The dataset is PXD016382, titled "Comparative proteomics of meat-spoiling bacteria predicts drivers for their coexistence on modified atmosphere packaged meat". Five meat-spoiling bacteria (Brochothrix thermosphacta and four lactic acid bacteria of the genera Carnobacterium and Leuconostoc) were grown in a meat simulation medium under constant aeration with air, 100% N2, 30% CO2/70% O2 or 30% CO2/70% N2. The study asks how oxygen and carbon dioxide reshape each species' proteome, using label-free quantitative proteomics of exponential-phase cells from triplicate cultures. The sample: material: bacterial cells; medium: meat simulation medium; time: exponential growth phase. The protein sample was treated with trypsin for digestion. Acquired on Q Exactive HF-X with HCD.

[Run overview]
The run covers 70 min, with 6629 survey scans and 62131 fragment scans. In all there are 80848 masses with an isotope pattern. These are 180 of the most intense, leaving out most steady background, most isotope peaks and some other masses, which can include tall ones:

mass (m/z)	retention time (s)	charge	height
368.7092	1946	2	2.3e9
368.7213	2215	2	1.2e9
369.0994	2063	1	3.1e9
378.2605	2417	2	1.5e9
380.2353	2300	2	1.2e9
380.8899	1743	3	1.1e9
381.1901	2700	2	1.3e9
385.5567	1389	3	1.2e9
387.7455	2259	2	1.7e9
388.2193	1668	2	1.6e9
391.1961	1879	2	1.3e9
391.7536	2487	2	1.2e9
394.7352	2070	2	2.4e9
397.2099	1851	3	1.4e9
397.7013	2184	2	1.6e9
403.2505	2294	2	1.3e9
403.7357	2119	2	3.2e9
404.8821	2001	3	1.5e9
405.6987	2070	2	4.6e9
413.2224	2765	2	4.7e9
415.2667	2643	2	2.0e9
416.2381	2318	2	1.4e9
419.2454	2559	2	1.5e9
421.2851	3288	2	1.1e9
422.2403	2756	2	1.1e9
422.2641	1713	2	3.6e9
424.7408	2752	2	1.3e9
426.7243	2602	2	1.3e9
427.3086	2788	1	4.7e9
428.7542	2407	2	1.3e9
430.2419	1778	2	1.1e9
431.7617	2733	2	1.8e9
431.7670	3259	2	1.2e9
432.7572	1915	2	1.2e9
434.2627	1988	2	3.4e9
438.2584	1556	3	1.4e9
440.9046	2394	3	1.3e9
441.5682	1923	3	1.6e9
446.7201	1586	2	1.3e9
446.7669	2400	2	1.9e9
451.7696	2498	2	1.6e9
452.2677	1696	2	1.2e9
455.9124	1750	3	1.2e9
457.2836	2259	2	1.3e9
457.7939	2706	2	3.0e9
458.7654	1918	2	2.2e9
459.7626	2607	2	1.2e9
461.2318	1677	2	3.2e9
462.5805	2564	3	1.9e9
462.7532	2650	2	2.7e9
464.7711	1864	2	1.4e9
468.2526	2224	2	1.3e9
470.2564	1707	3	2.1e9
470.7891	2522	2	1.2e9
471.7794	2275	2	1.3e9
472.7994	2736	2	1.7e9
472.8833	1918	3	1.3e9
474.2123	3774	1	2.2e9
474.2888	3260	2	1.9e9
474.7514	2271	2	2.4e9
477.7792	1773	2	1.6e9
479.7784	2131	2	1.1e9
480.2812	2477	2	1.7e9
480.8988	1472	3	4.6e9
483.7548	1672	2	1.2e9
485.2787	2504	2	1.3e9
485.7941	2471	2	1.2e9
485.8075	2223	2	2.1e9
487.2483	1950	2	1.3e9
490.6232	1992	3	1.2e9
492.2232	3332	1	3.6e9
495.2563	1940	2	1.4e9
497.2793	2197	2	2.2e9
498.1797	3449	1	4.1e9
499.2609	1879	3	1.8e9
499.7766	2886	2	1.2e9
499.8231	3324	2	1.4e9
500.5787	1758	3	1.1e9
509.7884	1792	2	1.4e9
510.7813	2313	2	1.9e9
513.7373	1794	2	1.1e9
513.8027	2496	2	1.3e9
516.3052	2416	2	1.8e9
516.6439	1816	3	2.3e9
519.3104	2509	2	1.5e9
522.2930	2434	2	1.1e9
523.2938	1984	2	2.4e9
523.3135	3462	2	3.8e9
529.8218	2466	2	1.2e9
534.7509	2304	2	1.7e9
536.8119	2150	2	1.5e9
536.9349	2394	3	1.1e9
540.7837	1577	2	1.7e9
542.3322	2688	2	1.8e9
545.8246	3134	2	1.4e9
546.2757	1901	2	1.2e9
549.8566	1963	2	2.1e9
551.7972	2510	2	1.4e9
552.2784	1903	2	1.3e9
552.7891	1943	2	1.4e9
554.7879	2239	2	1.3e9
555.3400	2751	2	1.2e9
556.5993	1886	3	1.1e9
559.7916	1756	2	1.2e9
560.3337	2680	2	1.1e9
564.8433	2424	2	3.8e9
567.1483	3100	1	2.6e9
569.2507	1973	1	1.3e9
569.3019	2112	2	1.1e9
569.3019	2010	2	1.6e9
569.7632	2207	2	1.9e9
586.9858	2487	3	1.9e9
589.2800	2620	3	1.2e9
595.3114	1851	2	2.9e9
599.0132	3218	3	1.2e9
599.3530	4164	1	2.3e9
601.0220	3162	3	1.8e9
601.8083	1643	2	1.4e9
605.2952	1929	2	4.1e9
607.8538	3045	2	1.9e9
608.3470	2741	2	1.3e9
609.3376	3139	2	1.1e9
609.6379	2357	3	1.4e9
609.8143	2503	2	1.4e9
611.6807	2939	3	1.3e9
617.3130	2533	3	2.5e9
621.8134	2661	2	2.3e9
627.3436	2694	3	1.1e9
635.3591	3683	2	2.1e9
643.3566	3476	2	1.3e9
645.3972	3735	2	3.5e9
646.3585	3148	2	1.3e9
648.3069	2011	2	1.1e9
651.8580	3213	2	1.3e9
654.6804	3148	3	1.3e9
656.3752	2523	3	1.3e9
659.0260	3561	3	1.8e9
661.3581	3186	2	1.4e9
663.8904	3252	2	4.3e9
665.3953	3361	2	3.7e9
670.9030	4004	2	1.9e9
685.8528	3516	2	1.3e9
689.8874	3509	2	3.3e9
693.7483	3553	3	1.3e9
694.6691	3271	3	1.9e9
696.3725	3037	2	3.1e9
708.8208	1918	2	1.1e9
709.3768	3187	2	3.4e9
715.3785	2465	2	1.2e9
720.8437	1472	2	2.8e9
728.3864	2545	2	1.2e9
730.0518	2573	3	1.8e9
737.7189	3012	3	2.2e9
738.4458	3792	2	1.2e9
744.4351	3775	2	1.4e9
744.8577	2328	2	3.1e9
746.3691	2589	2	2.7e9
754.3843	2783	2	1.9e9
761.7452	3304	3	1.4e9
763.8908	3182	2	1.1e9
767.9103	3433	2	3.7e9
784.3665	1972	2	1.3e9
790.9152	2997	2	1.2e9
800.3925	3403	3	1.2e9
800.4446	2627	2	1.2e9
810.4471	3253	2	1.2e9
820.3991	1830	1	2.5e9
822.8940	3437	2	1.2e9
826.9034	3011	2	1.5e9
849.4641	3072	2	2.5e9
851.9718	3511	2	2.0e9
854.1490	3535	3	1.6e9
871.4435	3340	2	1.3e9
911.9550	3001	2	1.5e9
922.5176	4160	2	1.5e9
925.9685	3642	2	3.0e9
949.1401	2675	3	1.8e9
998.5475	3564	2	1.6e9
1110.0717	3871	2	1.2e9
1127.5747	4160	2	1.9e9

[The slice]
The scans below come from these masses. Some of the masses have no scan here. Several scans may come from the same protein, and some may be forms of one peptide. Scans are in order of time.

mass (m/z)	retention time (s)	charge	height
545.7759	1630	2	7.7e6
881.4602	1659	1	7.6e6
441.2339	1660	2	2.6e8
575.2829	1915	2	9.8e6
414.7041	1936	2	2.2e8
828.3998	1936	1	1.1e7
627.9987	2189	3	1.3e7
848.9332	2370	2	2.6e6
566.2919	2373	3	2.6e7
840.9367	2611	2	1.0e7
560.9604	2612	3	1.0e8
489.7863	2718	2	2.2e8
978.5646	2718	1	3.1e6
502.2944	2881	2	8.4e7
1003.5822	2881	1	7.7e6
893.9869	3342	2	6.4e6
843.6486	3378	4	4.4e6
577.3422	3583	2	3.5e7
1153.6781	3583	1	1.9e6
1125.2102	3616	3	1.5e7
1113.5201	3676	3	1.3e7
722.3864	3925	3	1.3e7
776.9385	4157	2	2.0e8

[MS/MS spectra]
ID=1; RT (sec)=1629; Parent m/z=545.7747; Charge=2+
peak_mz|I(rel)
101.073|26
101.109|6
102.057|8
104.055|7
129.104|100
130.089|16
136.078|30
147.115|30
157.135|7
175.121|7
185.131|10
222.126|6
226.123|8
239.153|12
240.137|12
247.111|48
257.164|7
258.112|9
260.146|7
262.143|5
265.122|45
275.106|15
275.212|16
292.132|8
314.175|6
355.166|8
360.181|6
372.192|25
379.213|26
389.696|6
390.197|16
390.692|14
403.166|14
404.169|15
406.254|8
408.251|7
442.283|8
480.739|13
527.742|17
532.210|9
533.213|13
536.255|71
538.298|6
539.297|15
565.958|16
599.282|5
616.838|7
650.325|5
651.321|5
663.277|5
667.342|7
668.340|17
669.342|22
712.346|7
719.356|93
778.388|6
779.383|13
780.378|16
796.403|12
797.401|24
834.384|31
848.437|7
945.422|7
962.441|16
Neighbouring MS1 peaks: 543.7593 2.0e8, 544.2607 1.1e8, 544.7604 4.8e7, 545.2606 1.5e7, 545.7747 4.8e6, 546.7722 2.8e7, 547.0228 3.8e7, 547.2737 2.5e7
Annotated peaks: 175.121 [y1 +R] | 379.213 [y3 +FG] | 719.356 [y7] | 360.181 [y7++] | 834.384 [y8 +D] | 962.441 [y9 +Q] | 257.164 [b2 +KQ] | 372.192 [b3 +D] | 945.422 [y9-NH3] | 239.153 [b2-H2O] | 240.137 [b2-NH3] | 355.166 [b3-NH3] | 101.109 [a1] | 226.123 [int(PAG)] | 101.073 [immonium Q]
Top hit: KQDPAGDFGR
Confidence in the match: 0.99

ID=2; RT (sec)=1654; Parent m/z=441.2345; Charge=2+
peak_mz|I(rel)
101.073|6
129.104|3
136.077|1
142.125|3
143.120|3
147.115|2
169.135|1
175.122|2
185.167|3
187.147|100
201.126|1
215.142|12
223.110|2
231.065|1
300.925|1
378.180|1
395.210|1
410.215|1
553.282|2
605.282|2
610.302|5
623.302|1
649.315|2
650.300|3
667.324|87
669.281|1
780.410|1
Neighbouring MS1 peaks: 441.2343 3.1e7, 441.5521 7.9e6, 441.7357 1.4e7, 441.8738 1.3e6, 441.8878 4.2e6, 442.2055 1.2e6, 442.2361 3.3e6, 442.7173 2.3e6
Annotated peaks: 175.122 [y1 +R] | 395.210 [y3 +YG] | 553.282 [y5 +GT] | 610.302 [y6 +G] | 667.324 [y7 +G] | 780.410 [y8 +I] | 215.142 [b2 +TI] | 378.180 [y3-NH3] | 649.315 [y7-H2O] | 650.300 [y7-NH3] | 187.147 [a2] | 136.077 [immonium Y]
Top hit: TIGGGTYGR
Confidence in the match: 0.99

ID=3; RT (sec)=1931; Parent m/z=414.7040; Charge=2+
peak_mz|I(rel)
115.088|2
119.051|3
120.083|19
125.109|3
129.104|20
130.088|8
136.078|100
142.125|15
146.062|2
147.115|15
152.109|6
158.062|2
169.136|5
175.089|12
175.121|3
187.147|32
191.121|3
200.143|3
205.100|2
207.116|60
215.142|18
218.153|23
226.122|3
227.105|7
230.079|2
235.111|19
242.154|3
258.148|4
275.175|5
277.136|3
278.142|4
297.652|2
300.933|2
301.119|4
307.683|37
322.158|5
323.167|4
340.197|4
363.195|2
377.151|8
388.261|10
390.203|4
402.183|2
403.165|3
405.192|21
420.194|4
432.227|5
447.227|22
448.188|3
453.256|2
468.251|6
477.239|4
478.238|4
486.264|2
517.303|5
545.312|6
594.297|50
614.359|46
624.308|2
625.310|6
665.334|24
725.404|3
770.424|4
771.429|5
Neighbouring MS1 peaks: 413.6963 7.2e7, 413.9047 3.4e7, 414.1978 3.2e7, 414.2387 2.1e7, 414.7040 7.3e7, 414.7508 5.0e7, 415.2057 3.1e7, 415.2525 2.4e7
Annotated peaks: 147.115 [y1 +K] | 218.153 [y2 +A] | 390.203 [y4 +GD] | 447.227 [y5 +G] | 594.297 [y6 +F] | 297.652 [y6++] | 665.334 [y7 +A] | 235.111 [b2 +YA] | 129.104 [y1-H2O] | 130.088 [y1-NH3] | 200.143 [y2-H2O] | 207.116 [a2] | 205.100 [int(FG)] | 230.079 [int(GGD)] | 301.119 [int(GGDA)] | 377.151 [int(FGGD)] | 120.083 [immonium F] | 136.078 [immonium Y]
Top hit: YAFGGDAK
Confidence in the match: 0.99

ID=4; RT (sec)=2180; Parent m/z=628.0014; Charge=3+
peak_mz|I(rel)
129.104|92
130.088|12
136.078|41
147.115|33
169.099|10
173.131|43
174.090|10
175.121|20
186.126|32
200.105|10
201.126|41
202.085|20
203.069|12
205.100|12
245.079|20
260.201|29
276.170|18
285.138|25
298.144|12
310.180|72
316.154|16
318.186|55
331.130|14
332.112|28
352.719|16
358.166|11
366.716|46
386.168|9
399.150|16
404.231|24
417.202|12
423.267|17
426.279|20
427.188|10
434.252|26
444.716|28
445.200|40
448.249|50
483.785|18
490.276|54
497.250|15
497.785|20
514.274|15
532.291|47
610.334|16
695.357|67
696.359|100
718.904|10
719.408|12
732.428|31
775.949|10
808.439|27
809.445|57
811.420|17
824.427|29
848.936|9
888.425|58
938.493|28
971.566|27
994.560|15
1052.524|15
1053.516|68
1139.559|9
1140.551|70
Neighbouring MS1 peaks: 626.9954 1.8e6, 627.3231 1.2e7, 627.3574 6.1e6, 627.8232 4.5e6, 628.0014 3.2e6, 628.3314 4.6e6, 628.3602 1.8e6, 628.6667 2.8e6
Annotated peaks: 147.115 [y1 +K] | 490.276 [y4 +PM[Oxidation]V] | 888.425 [y8] | 444.716 [y8++] | 848.936 [y15++] | 186.126 [b2 +GK] | 732.428 [b7] | 366.716 [b7++] | 448.249 [b8++ +Y] | 994.560 [b9 +V] | 497.785 [b9++] | 129.104 [y1-H2O] | 130.088 [y1-NH3] | 426.279 [y4-CH4SO] | 824.427 [y8-CH4SO] | 169.099 [b2-NH3] | 136.078 [immonium Y]
Top hit: GKAQLPHYVPADDPM[Oxidation]VK
Confidence in the match: 0.90
Apparently also in the isolation window: ISDELYQQTR [z=2] - 175.121 [y1] | 201.126 [b2] | 276.170 [y2] | 316.154 [b3] | 404.231 [y3] | 445.200 [b4] | 532.291 [y4] | 695.357 [y5] | 808.439 [y6]

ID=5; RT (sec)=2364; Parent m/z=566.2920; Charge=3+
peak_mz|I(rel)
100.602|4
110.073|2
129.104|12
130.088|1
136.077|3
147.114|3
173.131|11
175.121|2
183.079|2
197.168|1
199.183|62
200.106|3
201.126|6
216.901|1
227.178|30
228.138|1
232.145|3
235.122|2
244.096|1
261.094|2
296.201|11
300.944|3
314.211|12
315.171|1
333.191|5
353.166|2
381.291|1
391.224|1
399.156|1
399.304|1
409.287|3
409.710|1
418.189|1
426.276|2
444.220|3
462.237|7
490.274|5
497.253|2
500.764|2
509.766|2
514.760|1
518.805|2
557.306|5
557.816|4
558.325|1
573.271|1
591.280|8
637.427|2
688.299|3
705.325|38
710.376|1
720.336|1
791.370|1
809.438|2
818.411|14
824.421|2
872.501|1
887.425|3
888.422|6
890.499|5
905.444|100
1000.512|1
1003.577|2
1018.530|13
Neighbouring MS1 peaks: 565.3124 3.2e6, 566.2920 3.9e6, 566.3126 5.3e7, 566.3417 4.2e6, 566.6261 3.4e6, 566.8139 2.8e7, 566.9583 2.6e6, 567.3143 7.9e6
Relative to scan 4, the neutral mass is about 185.13 Da lighter. Shared peaks include that scan's y1, y4 and y8. Shifted by that mass: scan 4's b9 to 809.438 (b7 here).
Annotated peaks: 147.114 [y1 +K] | 490.274 [y4 +PM[Oxidation]V] | 720.336 [y6 +DD] | 791.370 [y7 +A] | 888.422 [y8 +P] | 200.106 [b2 +AQ] | 710.376 [b6] | 809.438 [b7 +V] | 129.104 [y1-H2O] | 130.088 [y1-NH3] | 426.276 [y4-CH4SO] | 824.421 [y8-CH4SO] | 183.079 [b2-NH3] | 110.073 [immonium H] | 136.077 [immonium Y]
Top hit: AQLPHYVPADDPM[Oxidation]VK
Confidence in the match: 0.90
Apparently also in the isolation window: ILSINEETGR [z=2] - 175.121 [y1] | 227.178 [b2] | 232.145 [y2] | 314.211 [b3] | 333.191 [y3] | 462.237 [y4] | 591.280 [y5] | 705.325 [y6] | 818.411 [y7] | 905.444 [y8] | 1018.530 [y9]

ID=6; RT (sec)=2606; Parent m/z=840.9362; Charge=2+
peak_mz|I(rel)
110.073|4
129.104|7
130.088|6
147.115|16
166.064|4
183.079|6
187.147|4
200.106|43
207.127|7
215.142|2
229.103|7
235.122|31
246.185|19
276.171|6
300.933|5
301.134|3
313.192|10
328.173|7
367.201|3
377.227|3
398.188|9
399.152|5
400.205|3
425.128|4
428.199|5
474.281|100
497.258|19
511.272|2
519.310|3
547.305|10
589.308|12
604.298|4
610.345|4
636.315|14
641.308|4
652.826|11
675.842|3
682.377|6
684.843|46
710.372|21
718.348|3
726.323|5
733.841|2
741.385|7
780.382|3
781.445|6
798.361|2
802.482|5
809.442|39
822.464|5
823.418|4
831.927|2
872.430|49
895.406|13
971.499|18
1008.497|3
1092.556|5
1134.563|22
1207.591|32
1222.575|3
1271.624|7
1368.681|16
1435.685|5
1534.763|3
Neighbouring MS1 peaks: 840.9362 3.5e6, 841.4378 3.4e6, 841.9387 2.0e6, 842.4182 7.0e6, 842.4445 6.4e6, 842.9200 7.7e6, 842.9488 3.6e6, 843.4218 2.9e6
Compared with scan 5, this peptide measures about 16.00 Da lighter. Shared peaks include scan 5's b2, b6, b7 and y1. Shifted by that mass: scan 5's y4 to 474.281, y8 to 872.430.
Annotated peaks: 147.115 [y1 +K] | 246.185 [y2 +V] | 377.227 [y3 +M] | 474.281 [y4 +P] | 589.308 [y5 +D] | 872.430 [y8 +PAD] | 971.499 [y9 +V] | 1134.563 [y10 +Y] | 1271.624 [y11 +H] | 636.315 [y11++] | 1368.681 [y12 +P] | 684.843 [y12++] | 741.385 [y13++ +L] | 200.106 [b2 +AQ] | 313.192 [b3 +L] | 547.305 [b5 +PH] | 710.372 [b6 +Y] | 809.442 [b7 +V] | 1092.556 [b10 +PAD] | 1207.591 [b11 +D] | 604.298 [b11++] | 652.826 [b12++ +P] | 1435.685 [b13 +M] | 718.348 [b13++] | 1534.763 [b14 +V] | 129.104 [y1-H2O] | 130.088 [y1-NH3] | 675.842 [y12-H2O++] | 183.079 [b2-NH3] | 519.310 [a5] | 682.377 [a6] | 781.445 [a7] | 831.927 [p-H2O++] | 207.127 [int(PH-CO)] | 229.103 [int(PM)] | 235.122 [int(PH)] | 301.134 [int(HY)] | 328.173 [int(PMV)] | 398.188 [int(PHY)] | 400.205 [int(HYV)] | 497.258 [int(PHYV)] | 511.272 [int(LPHY)] | 110.073 [immonium H]
Top hit: AQLPHYVPADDPMVK
Confidence in the match: 0.99

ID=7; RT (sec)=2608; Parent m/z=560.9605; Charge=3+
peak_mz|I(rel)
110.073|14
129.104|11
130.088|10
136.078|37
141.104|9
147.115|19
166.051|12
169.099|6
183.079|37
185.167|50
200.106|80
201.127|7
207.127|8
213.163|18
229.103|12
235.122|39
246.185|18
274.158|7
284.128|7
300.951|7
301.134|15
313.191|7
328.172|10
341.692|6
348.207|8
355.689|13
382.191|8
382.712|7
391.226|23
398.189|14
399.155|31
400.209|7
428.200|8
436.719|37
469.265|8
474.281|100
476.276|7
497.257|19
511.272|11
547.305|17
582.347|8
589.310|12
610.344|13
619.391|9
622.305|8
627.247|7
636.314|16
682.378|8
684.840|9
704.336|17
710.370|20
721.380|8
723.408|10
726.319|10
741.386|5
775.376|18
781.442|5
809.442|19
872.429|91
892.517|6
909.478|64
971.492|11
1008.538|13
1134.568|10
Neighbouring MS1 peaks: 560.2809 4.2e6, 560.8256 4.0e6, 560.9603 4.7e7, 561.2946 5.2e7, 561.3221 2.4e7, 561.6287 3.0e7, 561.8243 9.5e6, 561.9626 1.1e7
Same neutral mass as scan 6, at another charge and at about the same time. The peaks in common include scan 6's y4, y5, y8, y9, y10, y11++, y12++ and y13++.
Annotated peaks: 147.115 [y1 +K] | 246.185 [y2 +V] | 474.281 [y4 +PM] | 589.310 [y5 +D] | 704.336 [y6 +D] | 775.376 [y7 +A] | 872.429 [y8 +P] | 436.719 [y8++] | 971.492 [y9 +V] | 1134.568 [y10 +Y] | 636.314 [y11++ +H] | 684.840 [y12++ +P] | 741.386 [y13++ +L] | 200.106 [b2 +AQ] | 313.191 [b3 +L] | 547.305 [b5 +PH] | 274.158 [b5++] | 710.370 [b6 +Y] | 355.689 [b6++] | 809.442 [b7 +V] | 129.104 [y1-H2O] | 130.088 [y1-NH3] | 183.079 [b2-NH3] | 682.378 [a6] | 781.442 [a7] | 141.104 [int(PA-CO)] | 169.099 [int(PA)] | 207.127 [int(PH-CO)] | 229.103 [int(PM)] | 235.122 [int(PH)] | 284.128 [int(PAD)] | 301.134 [int(HY)] | 328.172 [int(PMV)] | 348.207 [int(LPH)] | 398.189 [int(PHY)] | 399.155 [int(PADD)] | 497.257 [int(PHYV)] | 511.272 [int(LPHY)] | 110.073 [immonium H] | 136.078 [immonium Y]
Top hit: AQLPHYVPADDPMVK
Confidence in the match: 0.99

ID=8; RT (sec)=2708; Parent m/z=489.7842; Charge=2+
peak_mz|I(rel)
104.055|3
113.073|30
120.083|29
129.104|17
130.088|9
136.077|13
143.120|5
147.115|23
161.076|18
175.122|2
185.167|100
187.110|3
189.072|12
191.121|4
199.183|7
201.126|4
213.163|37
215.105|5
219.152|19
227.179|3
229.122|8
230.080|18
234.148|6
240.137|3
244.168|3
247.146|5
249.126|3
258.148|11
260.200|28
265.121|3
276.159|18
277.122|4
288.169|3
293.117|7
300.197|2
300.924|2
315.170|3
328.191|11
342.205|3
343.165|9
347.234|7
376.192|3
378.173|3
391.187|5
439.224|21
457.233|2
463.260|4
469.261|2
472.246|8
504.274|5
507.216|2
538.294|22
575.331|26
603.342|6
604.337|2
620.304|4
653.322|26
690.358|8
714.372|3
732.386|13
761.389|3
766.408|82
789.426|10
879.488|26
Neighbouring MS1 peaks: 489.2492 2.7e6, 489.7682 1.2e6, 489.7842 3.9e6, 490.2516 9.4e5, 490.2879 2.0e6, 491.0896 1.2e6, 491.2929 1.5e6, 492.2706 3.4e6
Annotated peaks: 147.115 [y1 +K] | 276.159 [y2 +E] | 439.224 [y3 +Y] | 538.294 [y4 +V] | 653.322 [y5 +D] | 766.408 [y6 +L] | 879.488 [y7 +L] | 213.163 [b2 +VL] | 129.104 [y1-H2O] | 130.088 [y1-NH3] | 258.148 [y2-H2O] | 185.167 [a2] | 187.110 [int(DV-CO)] | 199.183 [int(LL-CO)] | 201.126 [int(LD-CO)] | 215.105 [int(DV)] | 227.179 [int(LL)] | 229.122 [int(LD)] | 265.121 [int(YE-CO)] | 293.117 [int(YE)] | 328.191 [int(LDV)] | 342.205 [int(LLD)] | 378.173 [int(DVY)] | 507.216 [int(DVYE)] | 136.077 [immonium Y]
Top hit: VLLDVYEK
Confidence in the match: 0.99
Apparently also in the isolation window: GMVDPMSIK [z=2] - 189.072 [b2] | 260.200 [y2] | 347.234 [y3] | 575.331 [y5] | 690.358 [y6] | 789.426 [y7]

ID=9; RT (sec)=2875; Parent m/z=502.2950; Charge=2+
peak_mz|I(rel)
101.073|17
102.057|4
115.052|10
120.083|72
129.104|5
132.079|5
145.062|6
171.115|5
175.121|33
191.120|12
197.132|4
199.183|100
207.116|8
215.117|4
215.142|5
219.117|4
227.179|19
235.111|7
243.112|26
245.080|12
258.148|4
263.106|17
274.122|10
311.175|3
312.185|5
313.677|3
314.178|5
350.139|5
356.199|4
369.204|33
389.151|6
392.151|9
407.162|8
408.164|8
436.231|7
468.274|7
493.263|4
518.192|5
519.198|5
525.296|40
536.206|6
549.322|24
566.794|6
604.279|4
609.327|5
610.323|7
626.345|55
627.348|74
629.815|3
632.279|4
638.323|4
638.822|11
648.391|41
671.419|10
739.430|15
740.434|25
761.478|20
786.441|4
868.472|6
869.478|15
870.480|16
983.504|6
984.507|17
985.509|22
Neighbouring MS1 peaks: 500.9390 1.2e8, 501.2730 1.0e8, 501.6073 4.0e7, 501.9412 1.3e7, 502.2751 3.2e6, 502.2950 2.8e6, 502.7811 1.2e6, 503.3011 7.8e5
Annotated peaks: 175.121 [y1 +R] | 549.322 [y4 +LNF] | 648.391 [y5 +V] | 761.478 [y6 +I] | 115.052 [b2 +GG] | 243.112 [b3 +Q] | 356.199 [b4 +I] | 215.117 [a3] | 101.073 [immonium Q] | 120.083 [immonium F]
Top hit: GGQIVLNFR
Confidence in the match: 0.99
Apparently also in the isolation window: IIGSFDEITGVGHR [z=3] - 227.179 [b2] | 312.185 [y2] | 369.204 [y3] | 468.274 [y4] | 525.296 [y5] | 626.345 [y6] | 739.430 [y7] | 868.472 [y8] | 983.504 [y9]

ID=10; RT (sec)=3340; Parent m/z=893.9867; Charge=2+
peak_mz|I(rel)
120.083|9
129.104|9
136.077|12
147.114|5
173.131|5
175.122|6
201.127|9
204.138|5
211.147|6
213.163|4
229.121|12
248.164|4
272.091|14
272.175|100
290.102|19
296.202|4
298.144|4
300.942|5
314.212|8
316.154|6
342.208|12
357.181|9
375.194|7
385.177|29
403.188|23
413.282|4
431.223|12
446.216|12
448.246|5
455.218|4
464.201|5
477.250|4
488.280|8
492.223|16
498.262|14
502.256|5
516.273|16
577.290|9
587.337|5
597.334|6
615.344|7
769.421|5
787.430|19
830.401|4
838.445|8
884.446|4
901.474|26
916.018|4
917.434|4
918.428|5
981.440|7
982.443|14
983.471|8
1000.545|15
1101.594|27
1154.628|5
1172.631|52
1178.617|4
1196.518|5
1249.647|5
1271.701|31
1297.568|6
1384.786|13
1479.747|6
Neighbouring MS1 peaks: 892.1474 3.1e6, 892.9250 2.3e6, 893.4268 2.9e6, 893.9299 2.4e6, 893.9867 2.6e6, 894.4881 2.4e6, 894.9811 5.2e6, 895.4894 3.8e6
Annotated peaks: 147.114 [y1 +K] | 448.246 [y4 +DSV] | 577.290 [y5 +E] | 901.474 [y8 +NPI] | 1101.594 [y10 +TV] | 1172.631 [y11 +A] | 1271.701 [y12 +V] | 1384.786 [y13 +L] | 290.102 [b3 +SDS] | 403.188 [b4 +I] | 516.273 [b5 +L] | 615.344 [b6 +V] | 787.430 [b8 +AT] | 1000.545 [b10 +VN] | 129.104 [y1-H2O] | 431.223 [y4-NH3] | 884.446 [y8-NH3] | 1154.628 [y11-H2O] | 272.091 [b3-H2O] | 385.177 [b4-H2O] | 498.262 [b5-H2O] | 597.334 [b6-H2O] | 769.421 [b8-H2O] | 375.194 [a4] | 488.280 [a5] | 173.131 [int(SI-CO)] | 201.127 [int(SI)] | 211.147 [int(PI)] | 213.163 [int(LV)] | 296.202 [int(SIL-H2O)] | 298.144 [int(DSI-H2O)] | 314.212 [int(SIL)] | 316.154 [int(DSI)] | 413.282 [int(SILV)] | 455.218 [int(PIED)]
Top hit: SDSILVATVNPIEDSVK
Confidence in the match: 0.99

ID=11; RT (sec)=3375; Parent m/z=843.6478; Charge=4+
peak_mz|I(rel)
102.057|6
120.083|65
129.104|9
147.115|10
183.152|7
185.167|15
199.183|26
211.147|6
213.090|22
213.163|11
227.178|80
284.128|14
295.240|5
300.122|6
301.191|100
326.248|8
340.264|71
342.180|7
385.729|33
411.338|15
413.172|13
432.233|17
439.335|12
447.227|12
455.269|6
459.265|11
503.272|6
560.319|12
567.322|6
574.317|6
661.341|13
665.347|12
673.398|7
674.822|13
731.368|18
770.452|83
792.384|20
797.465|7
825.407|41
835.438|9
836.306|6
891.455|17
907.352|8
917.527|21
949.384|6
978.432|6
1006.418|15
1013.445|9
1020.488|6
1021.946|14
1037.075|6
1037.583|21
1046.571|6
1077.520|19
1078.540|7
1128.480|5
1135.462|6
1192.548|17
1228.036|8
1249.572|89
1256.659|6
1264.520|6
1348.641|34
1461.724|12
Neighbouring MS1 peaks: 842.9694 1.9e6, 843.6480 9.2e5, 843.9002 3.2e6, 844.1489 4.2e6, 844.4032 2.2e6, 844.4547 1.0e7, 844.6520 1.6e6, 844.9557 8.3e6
Annotated peaks: 147.115 [y1 +K] | 447.227 [y4 +NGE] | 560.319 [y5 +I] | 673.398 [y6 +I] | 770.452 [y7 +P] | 385.729 [y7++] | 917.527 [y8 +F] | 459.265 [y8++] | 1046.571 [y9 +E] | 665.347 [y12++ +PDA] | 836.306 [b6] | 907.352 [b7 +A] | 1006.418 [b8 +V] | 1135.462 [b9 +E] | 1264.520 [b10 +E] | 978.432 [b16++] | 1021.946 [b17++ +S] | 1228.036 [b21++] | 129.104 [y1-H2O] | 1013.445 [b17-NH3++] | 284.128 [int(PDA)] | 300.122 [int(SPD)] | 413.172 [int(PDAE)] | 102.057 [immonium E] | 120.083 [immonium F]
Top hit: C[Carbamidomethyl]M[Oxidation]DHYLAVEEKPDFGFSPDAEFPIINGEK
Confidence in the match: 0.90

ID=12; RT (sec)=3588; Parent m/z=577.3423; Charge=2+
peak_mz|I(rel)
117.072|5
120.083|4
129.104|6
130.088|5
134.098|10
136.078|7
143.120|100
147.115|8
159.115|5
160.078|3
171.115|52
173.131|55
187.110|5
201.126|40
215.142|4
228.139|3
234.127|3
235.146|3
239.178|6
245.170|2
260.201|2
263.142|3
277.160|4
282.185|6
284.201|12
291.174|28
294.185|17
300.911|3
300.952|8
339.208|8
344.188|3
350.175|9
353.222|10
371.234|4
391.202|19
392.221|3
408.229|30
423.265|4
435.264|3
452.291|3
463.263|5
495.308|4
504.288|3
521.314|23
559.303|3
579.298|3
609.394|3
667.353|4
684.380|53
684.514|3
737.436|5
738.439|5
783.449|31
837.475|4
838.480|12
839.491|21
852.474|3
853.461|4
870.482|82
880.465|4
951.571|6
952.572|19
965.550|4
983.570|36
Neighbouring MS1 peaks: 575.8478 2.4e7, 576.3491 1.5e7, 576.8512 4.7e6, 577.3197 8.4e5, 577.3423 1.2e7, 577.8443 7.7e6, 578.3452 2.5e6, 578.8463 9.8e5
Annotated peaks: 147.115 [y1 +K] | 294.185 [y2 +F] | 408.229 [y3 +N] | 521.314 [y4 +L] | 684.380 [y5 +Y] | 783.449 [y6 +V] | 870.482 [y7 +S] | 983.570 [y8 +L] | 171.115 [b2 +GI] | 284.201 [b3 +L] | 371.234 [b4 +S] | 129.104 [y1-H2O] | 130.088 [y1-NH3] | 277.160 [y2-NH3] | 391.202 [y3-NH3] | 504.288 [y4-NH3] | 667.353 [y5-NH3] | 852.474 [y7-H2O] | 853.461 [y7-NH3] | 965.550 [y8-H2O] | 353.222 [b4-H2O] | 452.291 [b5-H2O] | 143.120 [a2] | 159.115 [int(SV-CO)] | 173.131 [int(LS-CO)] | 187.110 [int(SV)] | 201.126 [int(LS)] | 228.139 [int(LN)] | 235.146 [int(VY-CO)] | 263.142 [int(VY)] | 350.175 [int(SVY)] | 463.263 [int(LSVY)] | 120.083 [immonium F] | 136.078 [immonium Y]
Top hit: GILSVYLNFK
Confidence in the match: 0.99

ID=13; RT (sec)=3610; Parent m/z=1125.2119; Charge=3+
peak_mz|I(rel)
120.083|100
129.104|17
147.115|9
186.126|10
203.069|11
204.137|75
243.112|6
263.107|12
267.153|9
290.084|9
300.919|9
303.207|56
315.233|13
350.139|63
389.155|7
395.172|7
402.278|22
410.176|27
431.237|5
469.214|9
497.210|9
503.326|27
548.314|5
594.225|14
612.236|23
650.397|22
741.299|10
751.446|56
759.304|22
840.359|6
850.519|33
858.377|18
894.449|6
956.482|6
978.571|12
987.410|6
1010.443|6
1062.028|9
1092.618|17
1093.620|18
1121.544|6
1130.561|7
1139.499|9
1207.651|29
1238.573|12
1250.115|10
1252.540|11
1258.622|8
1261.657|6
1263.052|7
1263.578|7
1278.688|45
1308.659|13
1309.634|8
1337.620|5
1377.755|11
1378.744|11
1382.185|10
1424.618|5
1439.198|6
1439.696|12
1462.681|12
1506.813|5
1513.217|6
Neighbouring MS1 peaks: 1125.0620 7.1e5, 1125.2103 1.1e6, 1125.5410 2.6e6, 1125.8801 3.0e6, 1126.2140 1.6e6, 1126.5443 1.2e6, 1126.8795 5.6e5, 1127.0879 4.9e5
Annotated peaks: 147.115 [y1 +K] | 204.137 [y2 +G] | 303.207 [y3 +V] | 402.278 [y4 +V] | 503.326 [y5 +T] | 650.397 [y6 +F] | 751.446 [y7 +T] | 850.519 [y8 +V] | 978.571 [y9 +Q] | 1092.618 [y10 +N] | 1207.651 [y11 +D] | 1278.688 [y12 +A] | 1377.755 [y13 +V] | 1506.813 [y14 +E] | 956.482 [y18++] | 1258.622 [y23++] | 1439.198 [y26++ +DFV] | 203.069 [b2 +SD] | 350.139 [b3 +F] | 497.210 [b4 +F] | 612.236 [b5 +D] | 759.304 [b6 +F] | 858.377 [b7 +V] | 987.410 [b8 +E] | 1252.540 [b10 +QH] | 1462.681 [b12 +PI] | 129.104 [y1-H2O] | 186.126 [y2-H2O] | 1261.657 [y12-NH3] | 1121.544 [y21-NH3++] | 1250.115 [y23-NH3++] | 594.225 [b5-H2O] | 741.299 [b6-H2O] | 840.359 [b7-H2O] | 469.214 [a4] | 243.112 [int(NQ)] | 263.107 [int(DF)] | 290.084 [int(C[Carbamidomethyl]E)] | 389.155 [int(C[Carbamidomethyl]EV)] | 395.172 [int(EQH)] | 410.176 [int(DFF)] | 120.083 [immonium F] | 1093.620 [y10 iso1] | 1439.696 [y26++ iso1]
Top hit: SDFFDFVEQHPISGTC[Carbamidomethyl]EVADNQVTFTVVGK
Confidence in the match: 0.99

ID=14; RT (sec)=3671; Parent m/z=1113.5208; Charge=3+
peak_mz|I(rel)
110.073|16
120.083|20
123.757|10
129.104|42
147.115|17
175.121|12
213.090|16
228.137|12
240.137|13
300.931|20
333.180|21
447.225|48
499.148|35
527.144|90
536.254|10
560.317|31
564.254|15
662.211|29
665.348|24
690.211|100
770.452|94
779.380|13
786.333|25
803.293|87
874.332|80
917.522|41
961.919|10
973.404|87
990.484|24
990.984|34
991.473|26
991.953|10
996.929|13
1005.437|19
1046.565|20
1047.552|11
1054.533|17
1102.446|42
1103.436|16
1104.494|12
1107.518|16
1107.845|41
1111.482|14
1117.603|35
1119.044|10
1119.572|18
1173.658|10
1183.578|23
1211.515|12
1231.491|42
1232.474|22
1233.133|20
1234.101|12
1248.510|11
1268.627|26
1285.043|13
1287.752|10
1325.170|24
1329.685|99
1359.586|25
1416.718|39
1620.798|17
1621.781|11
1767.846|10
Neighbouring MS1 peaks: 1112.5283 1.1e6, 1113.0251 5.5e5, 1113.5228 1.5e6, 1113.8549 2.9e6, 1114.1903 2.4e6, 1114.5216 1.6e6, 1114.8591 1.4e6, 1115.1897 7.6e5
Compared with scan 11, the neutral mass is about 33.02 Da lighter. Recurring here: that scan's y1, y4, y5, y7, y8, y9 and y12++. Moved by the same mass: scan 11's b6 to 803.293, b7 to 874.332, b8 to 973.404, b9 to 1102.446, b10 to 1231.491.
Annotated peaks: 147.115 [y1 +K] | 333.180 [y3 +GE] | 447.225 [y4 +N] | 560.317 [y5 +I] | 770.452 [y7 +PI] | 917.522 [y8 +F] | 1046.565 [y9 +E] | 1117.603 [y10 +A] | 1329.685 [y12 +PD] | 665.348 [y12++] | 1416.718 [y13 +S] | 1620.798 [y15 +GF] | 990.484 [y18++ +PDF] | 1054.533 [y19++ +K] | 1119.044 [y20++ +E] | 1183.578 [y21++ +E] | 1268.627 [y23++ +AV] | 1325.170 [y24++ +L] | 527.144 [b4] | 690.211 [b5 +Y] | 803.293 [b6 +L] | 874.332 [b7 +A] | 973.404 [b8 +V] | 1102.446 [b9 +E] | 1231.491 [b10 +E] | 1359.586 [b11 +K] | 786.333 [b13++ +PD] | 961.919 [b16++ +FGF] | 1005.437 [b17++ +S] | 1111.482 [b19++ +PD] | 1211.515 [b21++ +AE] | 1285.043 [b22++ +F] | 129.104 [y1-H2O] | 996.929 [b17-NH3++] | 499.148 [a4] | 662.211 [a5] | 1107.518 [p-H2O+++] | 1107.845 [p-NH3+++] | 213.090 [int(PD)] | 228.137 [int(IN)] | 564.254 [int(PDFGF)] | 110.073 [immonium H] | 120.083 [immonium F] | 990.984 [y18++ iso1]
Top hit: C[Pyro-carbamidomethyl]MDHYLAVEEKPDFGFSPDAEFPIINGEK
Confidence in the match: 0.70

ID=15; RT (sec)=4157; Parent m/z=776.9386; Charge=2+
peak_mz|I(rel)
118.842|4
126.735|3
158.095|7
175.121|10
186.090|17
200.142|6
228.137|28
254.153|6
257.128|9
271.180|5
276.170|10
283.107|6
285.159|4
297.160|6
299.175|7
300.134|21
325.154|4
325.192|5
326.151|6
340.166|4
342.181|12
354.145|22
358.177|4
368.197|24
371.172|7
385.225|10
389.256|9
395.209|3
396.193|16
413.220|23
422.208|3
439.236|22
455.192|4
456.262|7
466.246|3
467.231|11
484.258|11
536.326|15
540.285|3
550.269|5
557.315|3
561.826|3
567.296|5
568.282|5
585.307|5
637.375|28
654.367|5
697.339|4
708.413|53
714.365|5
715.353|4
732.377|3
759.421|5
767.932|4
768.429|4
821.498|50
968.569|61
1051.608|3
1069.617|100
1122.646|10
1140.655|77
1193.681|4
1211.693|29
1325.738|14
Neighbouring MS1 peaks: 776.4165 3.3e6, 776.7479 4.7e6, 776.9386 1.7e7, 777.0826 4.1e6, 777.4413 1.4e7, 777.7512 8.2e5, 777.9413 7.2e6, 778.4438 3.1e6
Annotated peaks: 175.121 [y1 +R] | 276.170 [y2 +T] | 389.256 [y3 +L] | 536.326 [y4 +F] | 637.375 [y5 +T] | 708.413 [y6 +A] | 821.498 [y7 +L] | 968.569 [y8 +F] | 1069.617 [y9 +T] | 1140.655 [y10 +A] | 1211.693 [y11 +A] | 1325.738 [y12 +N] | 228.137 [b3 +GGI] | 342.181 [b4 +N] | 413.220 [b5 +A] | 484.258 [b6 +A] | 585.307 [b7 +T] | 732.377 [b8 +F] | 158.095 [y1-NH3] | 1051.608 [y9-H2O] | 1122.646 [y10-H2O] | 561.826 [y10-H2O++] | 1193.681 [y11-H2O] | 654.367 [y12-H2O++] | 325.154 [b4-NH3] | 395.209 [b5-H2O] | 396.193 [b5-NH3] | 466.246 [b6-H2O] | 467.231 [b6-NH3] | 567.296 [b7-H2O] | 568.282 [b7-NH3] | 714.365 [b8-H2O] | 715.353 [b8-NH3] | 200.142 [a3] | 385.225 [a5] | 456.262 [a6] | 557.315 [a7] | 767.932 [p-H2O++] | 768.429 [p-NH3++] | 186.090 [int(NA)] | 257.128 [int(NAA)] | 285.159 [int(GIN)] | 299.175 [int(INA)] | 358.177 [int(NAAT)]
Top hit: GGINAATFLATFLTR
Confidence in the match: 0.99

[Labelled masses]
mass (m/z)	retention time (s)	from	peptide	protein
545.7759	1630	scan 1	KQDPAGDFGR	LCP family protein (A0AAW9JVX7)
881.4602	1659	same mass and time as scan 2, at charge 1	TIGGGTYGR	pepV
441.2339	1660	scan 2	TIGGGTYGR	pepV
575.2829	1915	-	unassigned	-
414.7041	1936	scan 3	YAFGGDAK	pepV
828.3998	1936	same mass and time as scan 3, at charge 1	YAFGGDAK	pepV
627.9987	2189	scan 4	GKAQLPHYVPADDPM[Oxidation]VK	pepV
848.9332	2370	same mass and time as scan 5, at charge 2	AQLPHYVPADDPM[Oxidation]VK	pepV
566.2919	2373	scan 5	AQLPHYVPADDPM[Oxidation]VK	pepV
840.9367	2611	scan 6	AQLPHYVPADDPMVK	pepV
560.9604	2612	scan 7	AQLPHYVPADDPMVK	pepV
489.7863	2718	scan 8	VLLDVYEK	pepV
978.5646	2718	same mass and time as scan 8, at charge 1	VLLDVYEK	pepV
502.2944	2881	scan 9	GGQIVLNFR	pepV
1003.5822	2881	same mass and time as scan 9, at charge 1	GGQIVLNFR	pepV
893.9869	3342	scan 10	SDSILVATVNPIEDSVK	LCP family protein (A0AAW9JVX7)
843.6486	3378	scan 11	C[Carbamidomethyl]M[Oxidation]DHYLAVEEKPDFGFSPDAEFPIINGEK	pepV
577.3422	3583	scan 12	GILSVYLNFK	pepV
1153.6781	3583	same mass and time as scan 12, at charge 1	GILSVYLNFK	pepV
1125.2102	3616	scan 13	SDFFDFVEQHPISGTC[Carbamidomethyl]EVADNQVTFTVVGK	pepV
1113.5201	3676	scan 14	C[Pyro-carbamidomethyl]MDHYLAVEEKPDFGFSPDAEFPIINGEK (uncertain)	pepV, if the peptide is right
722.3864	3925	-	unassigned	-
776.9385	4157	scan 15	GGINAATFLATFLTR	pepV

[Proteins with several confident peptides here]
- Scans 1 and 10: 2 peptides of LCP family protein (RAK27_08955, A0AAW9JVX7). These scans cover residues 113-129 and 229-238 of its 457 residues.
- Scans 2, 3, 4, 5, 6, 7, 8, 9, 11, 12, 13 and 15: 10 peptides of Dipeptidase PepV (pepV, A0AAW9K5N3). These scans cover residues 158-196, 236-265, 274-296, 341-349, 377-401 and 411-419 of its 466 residues. Scan 14 may belong here too.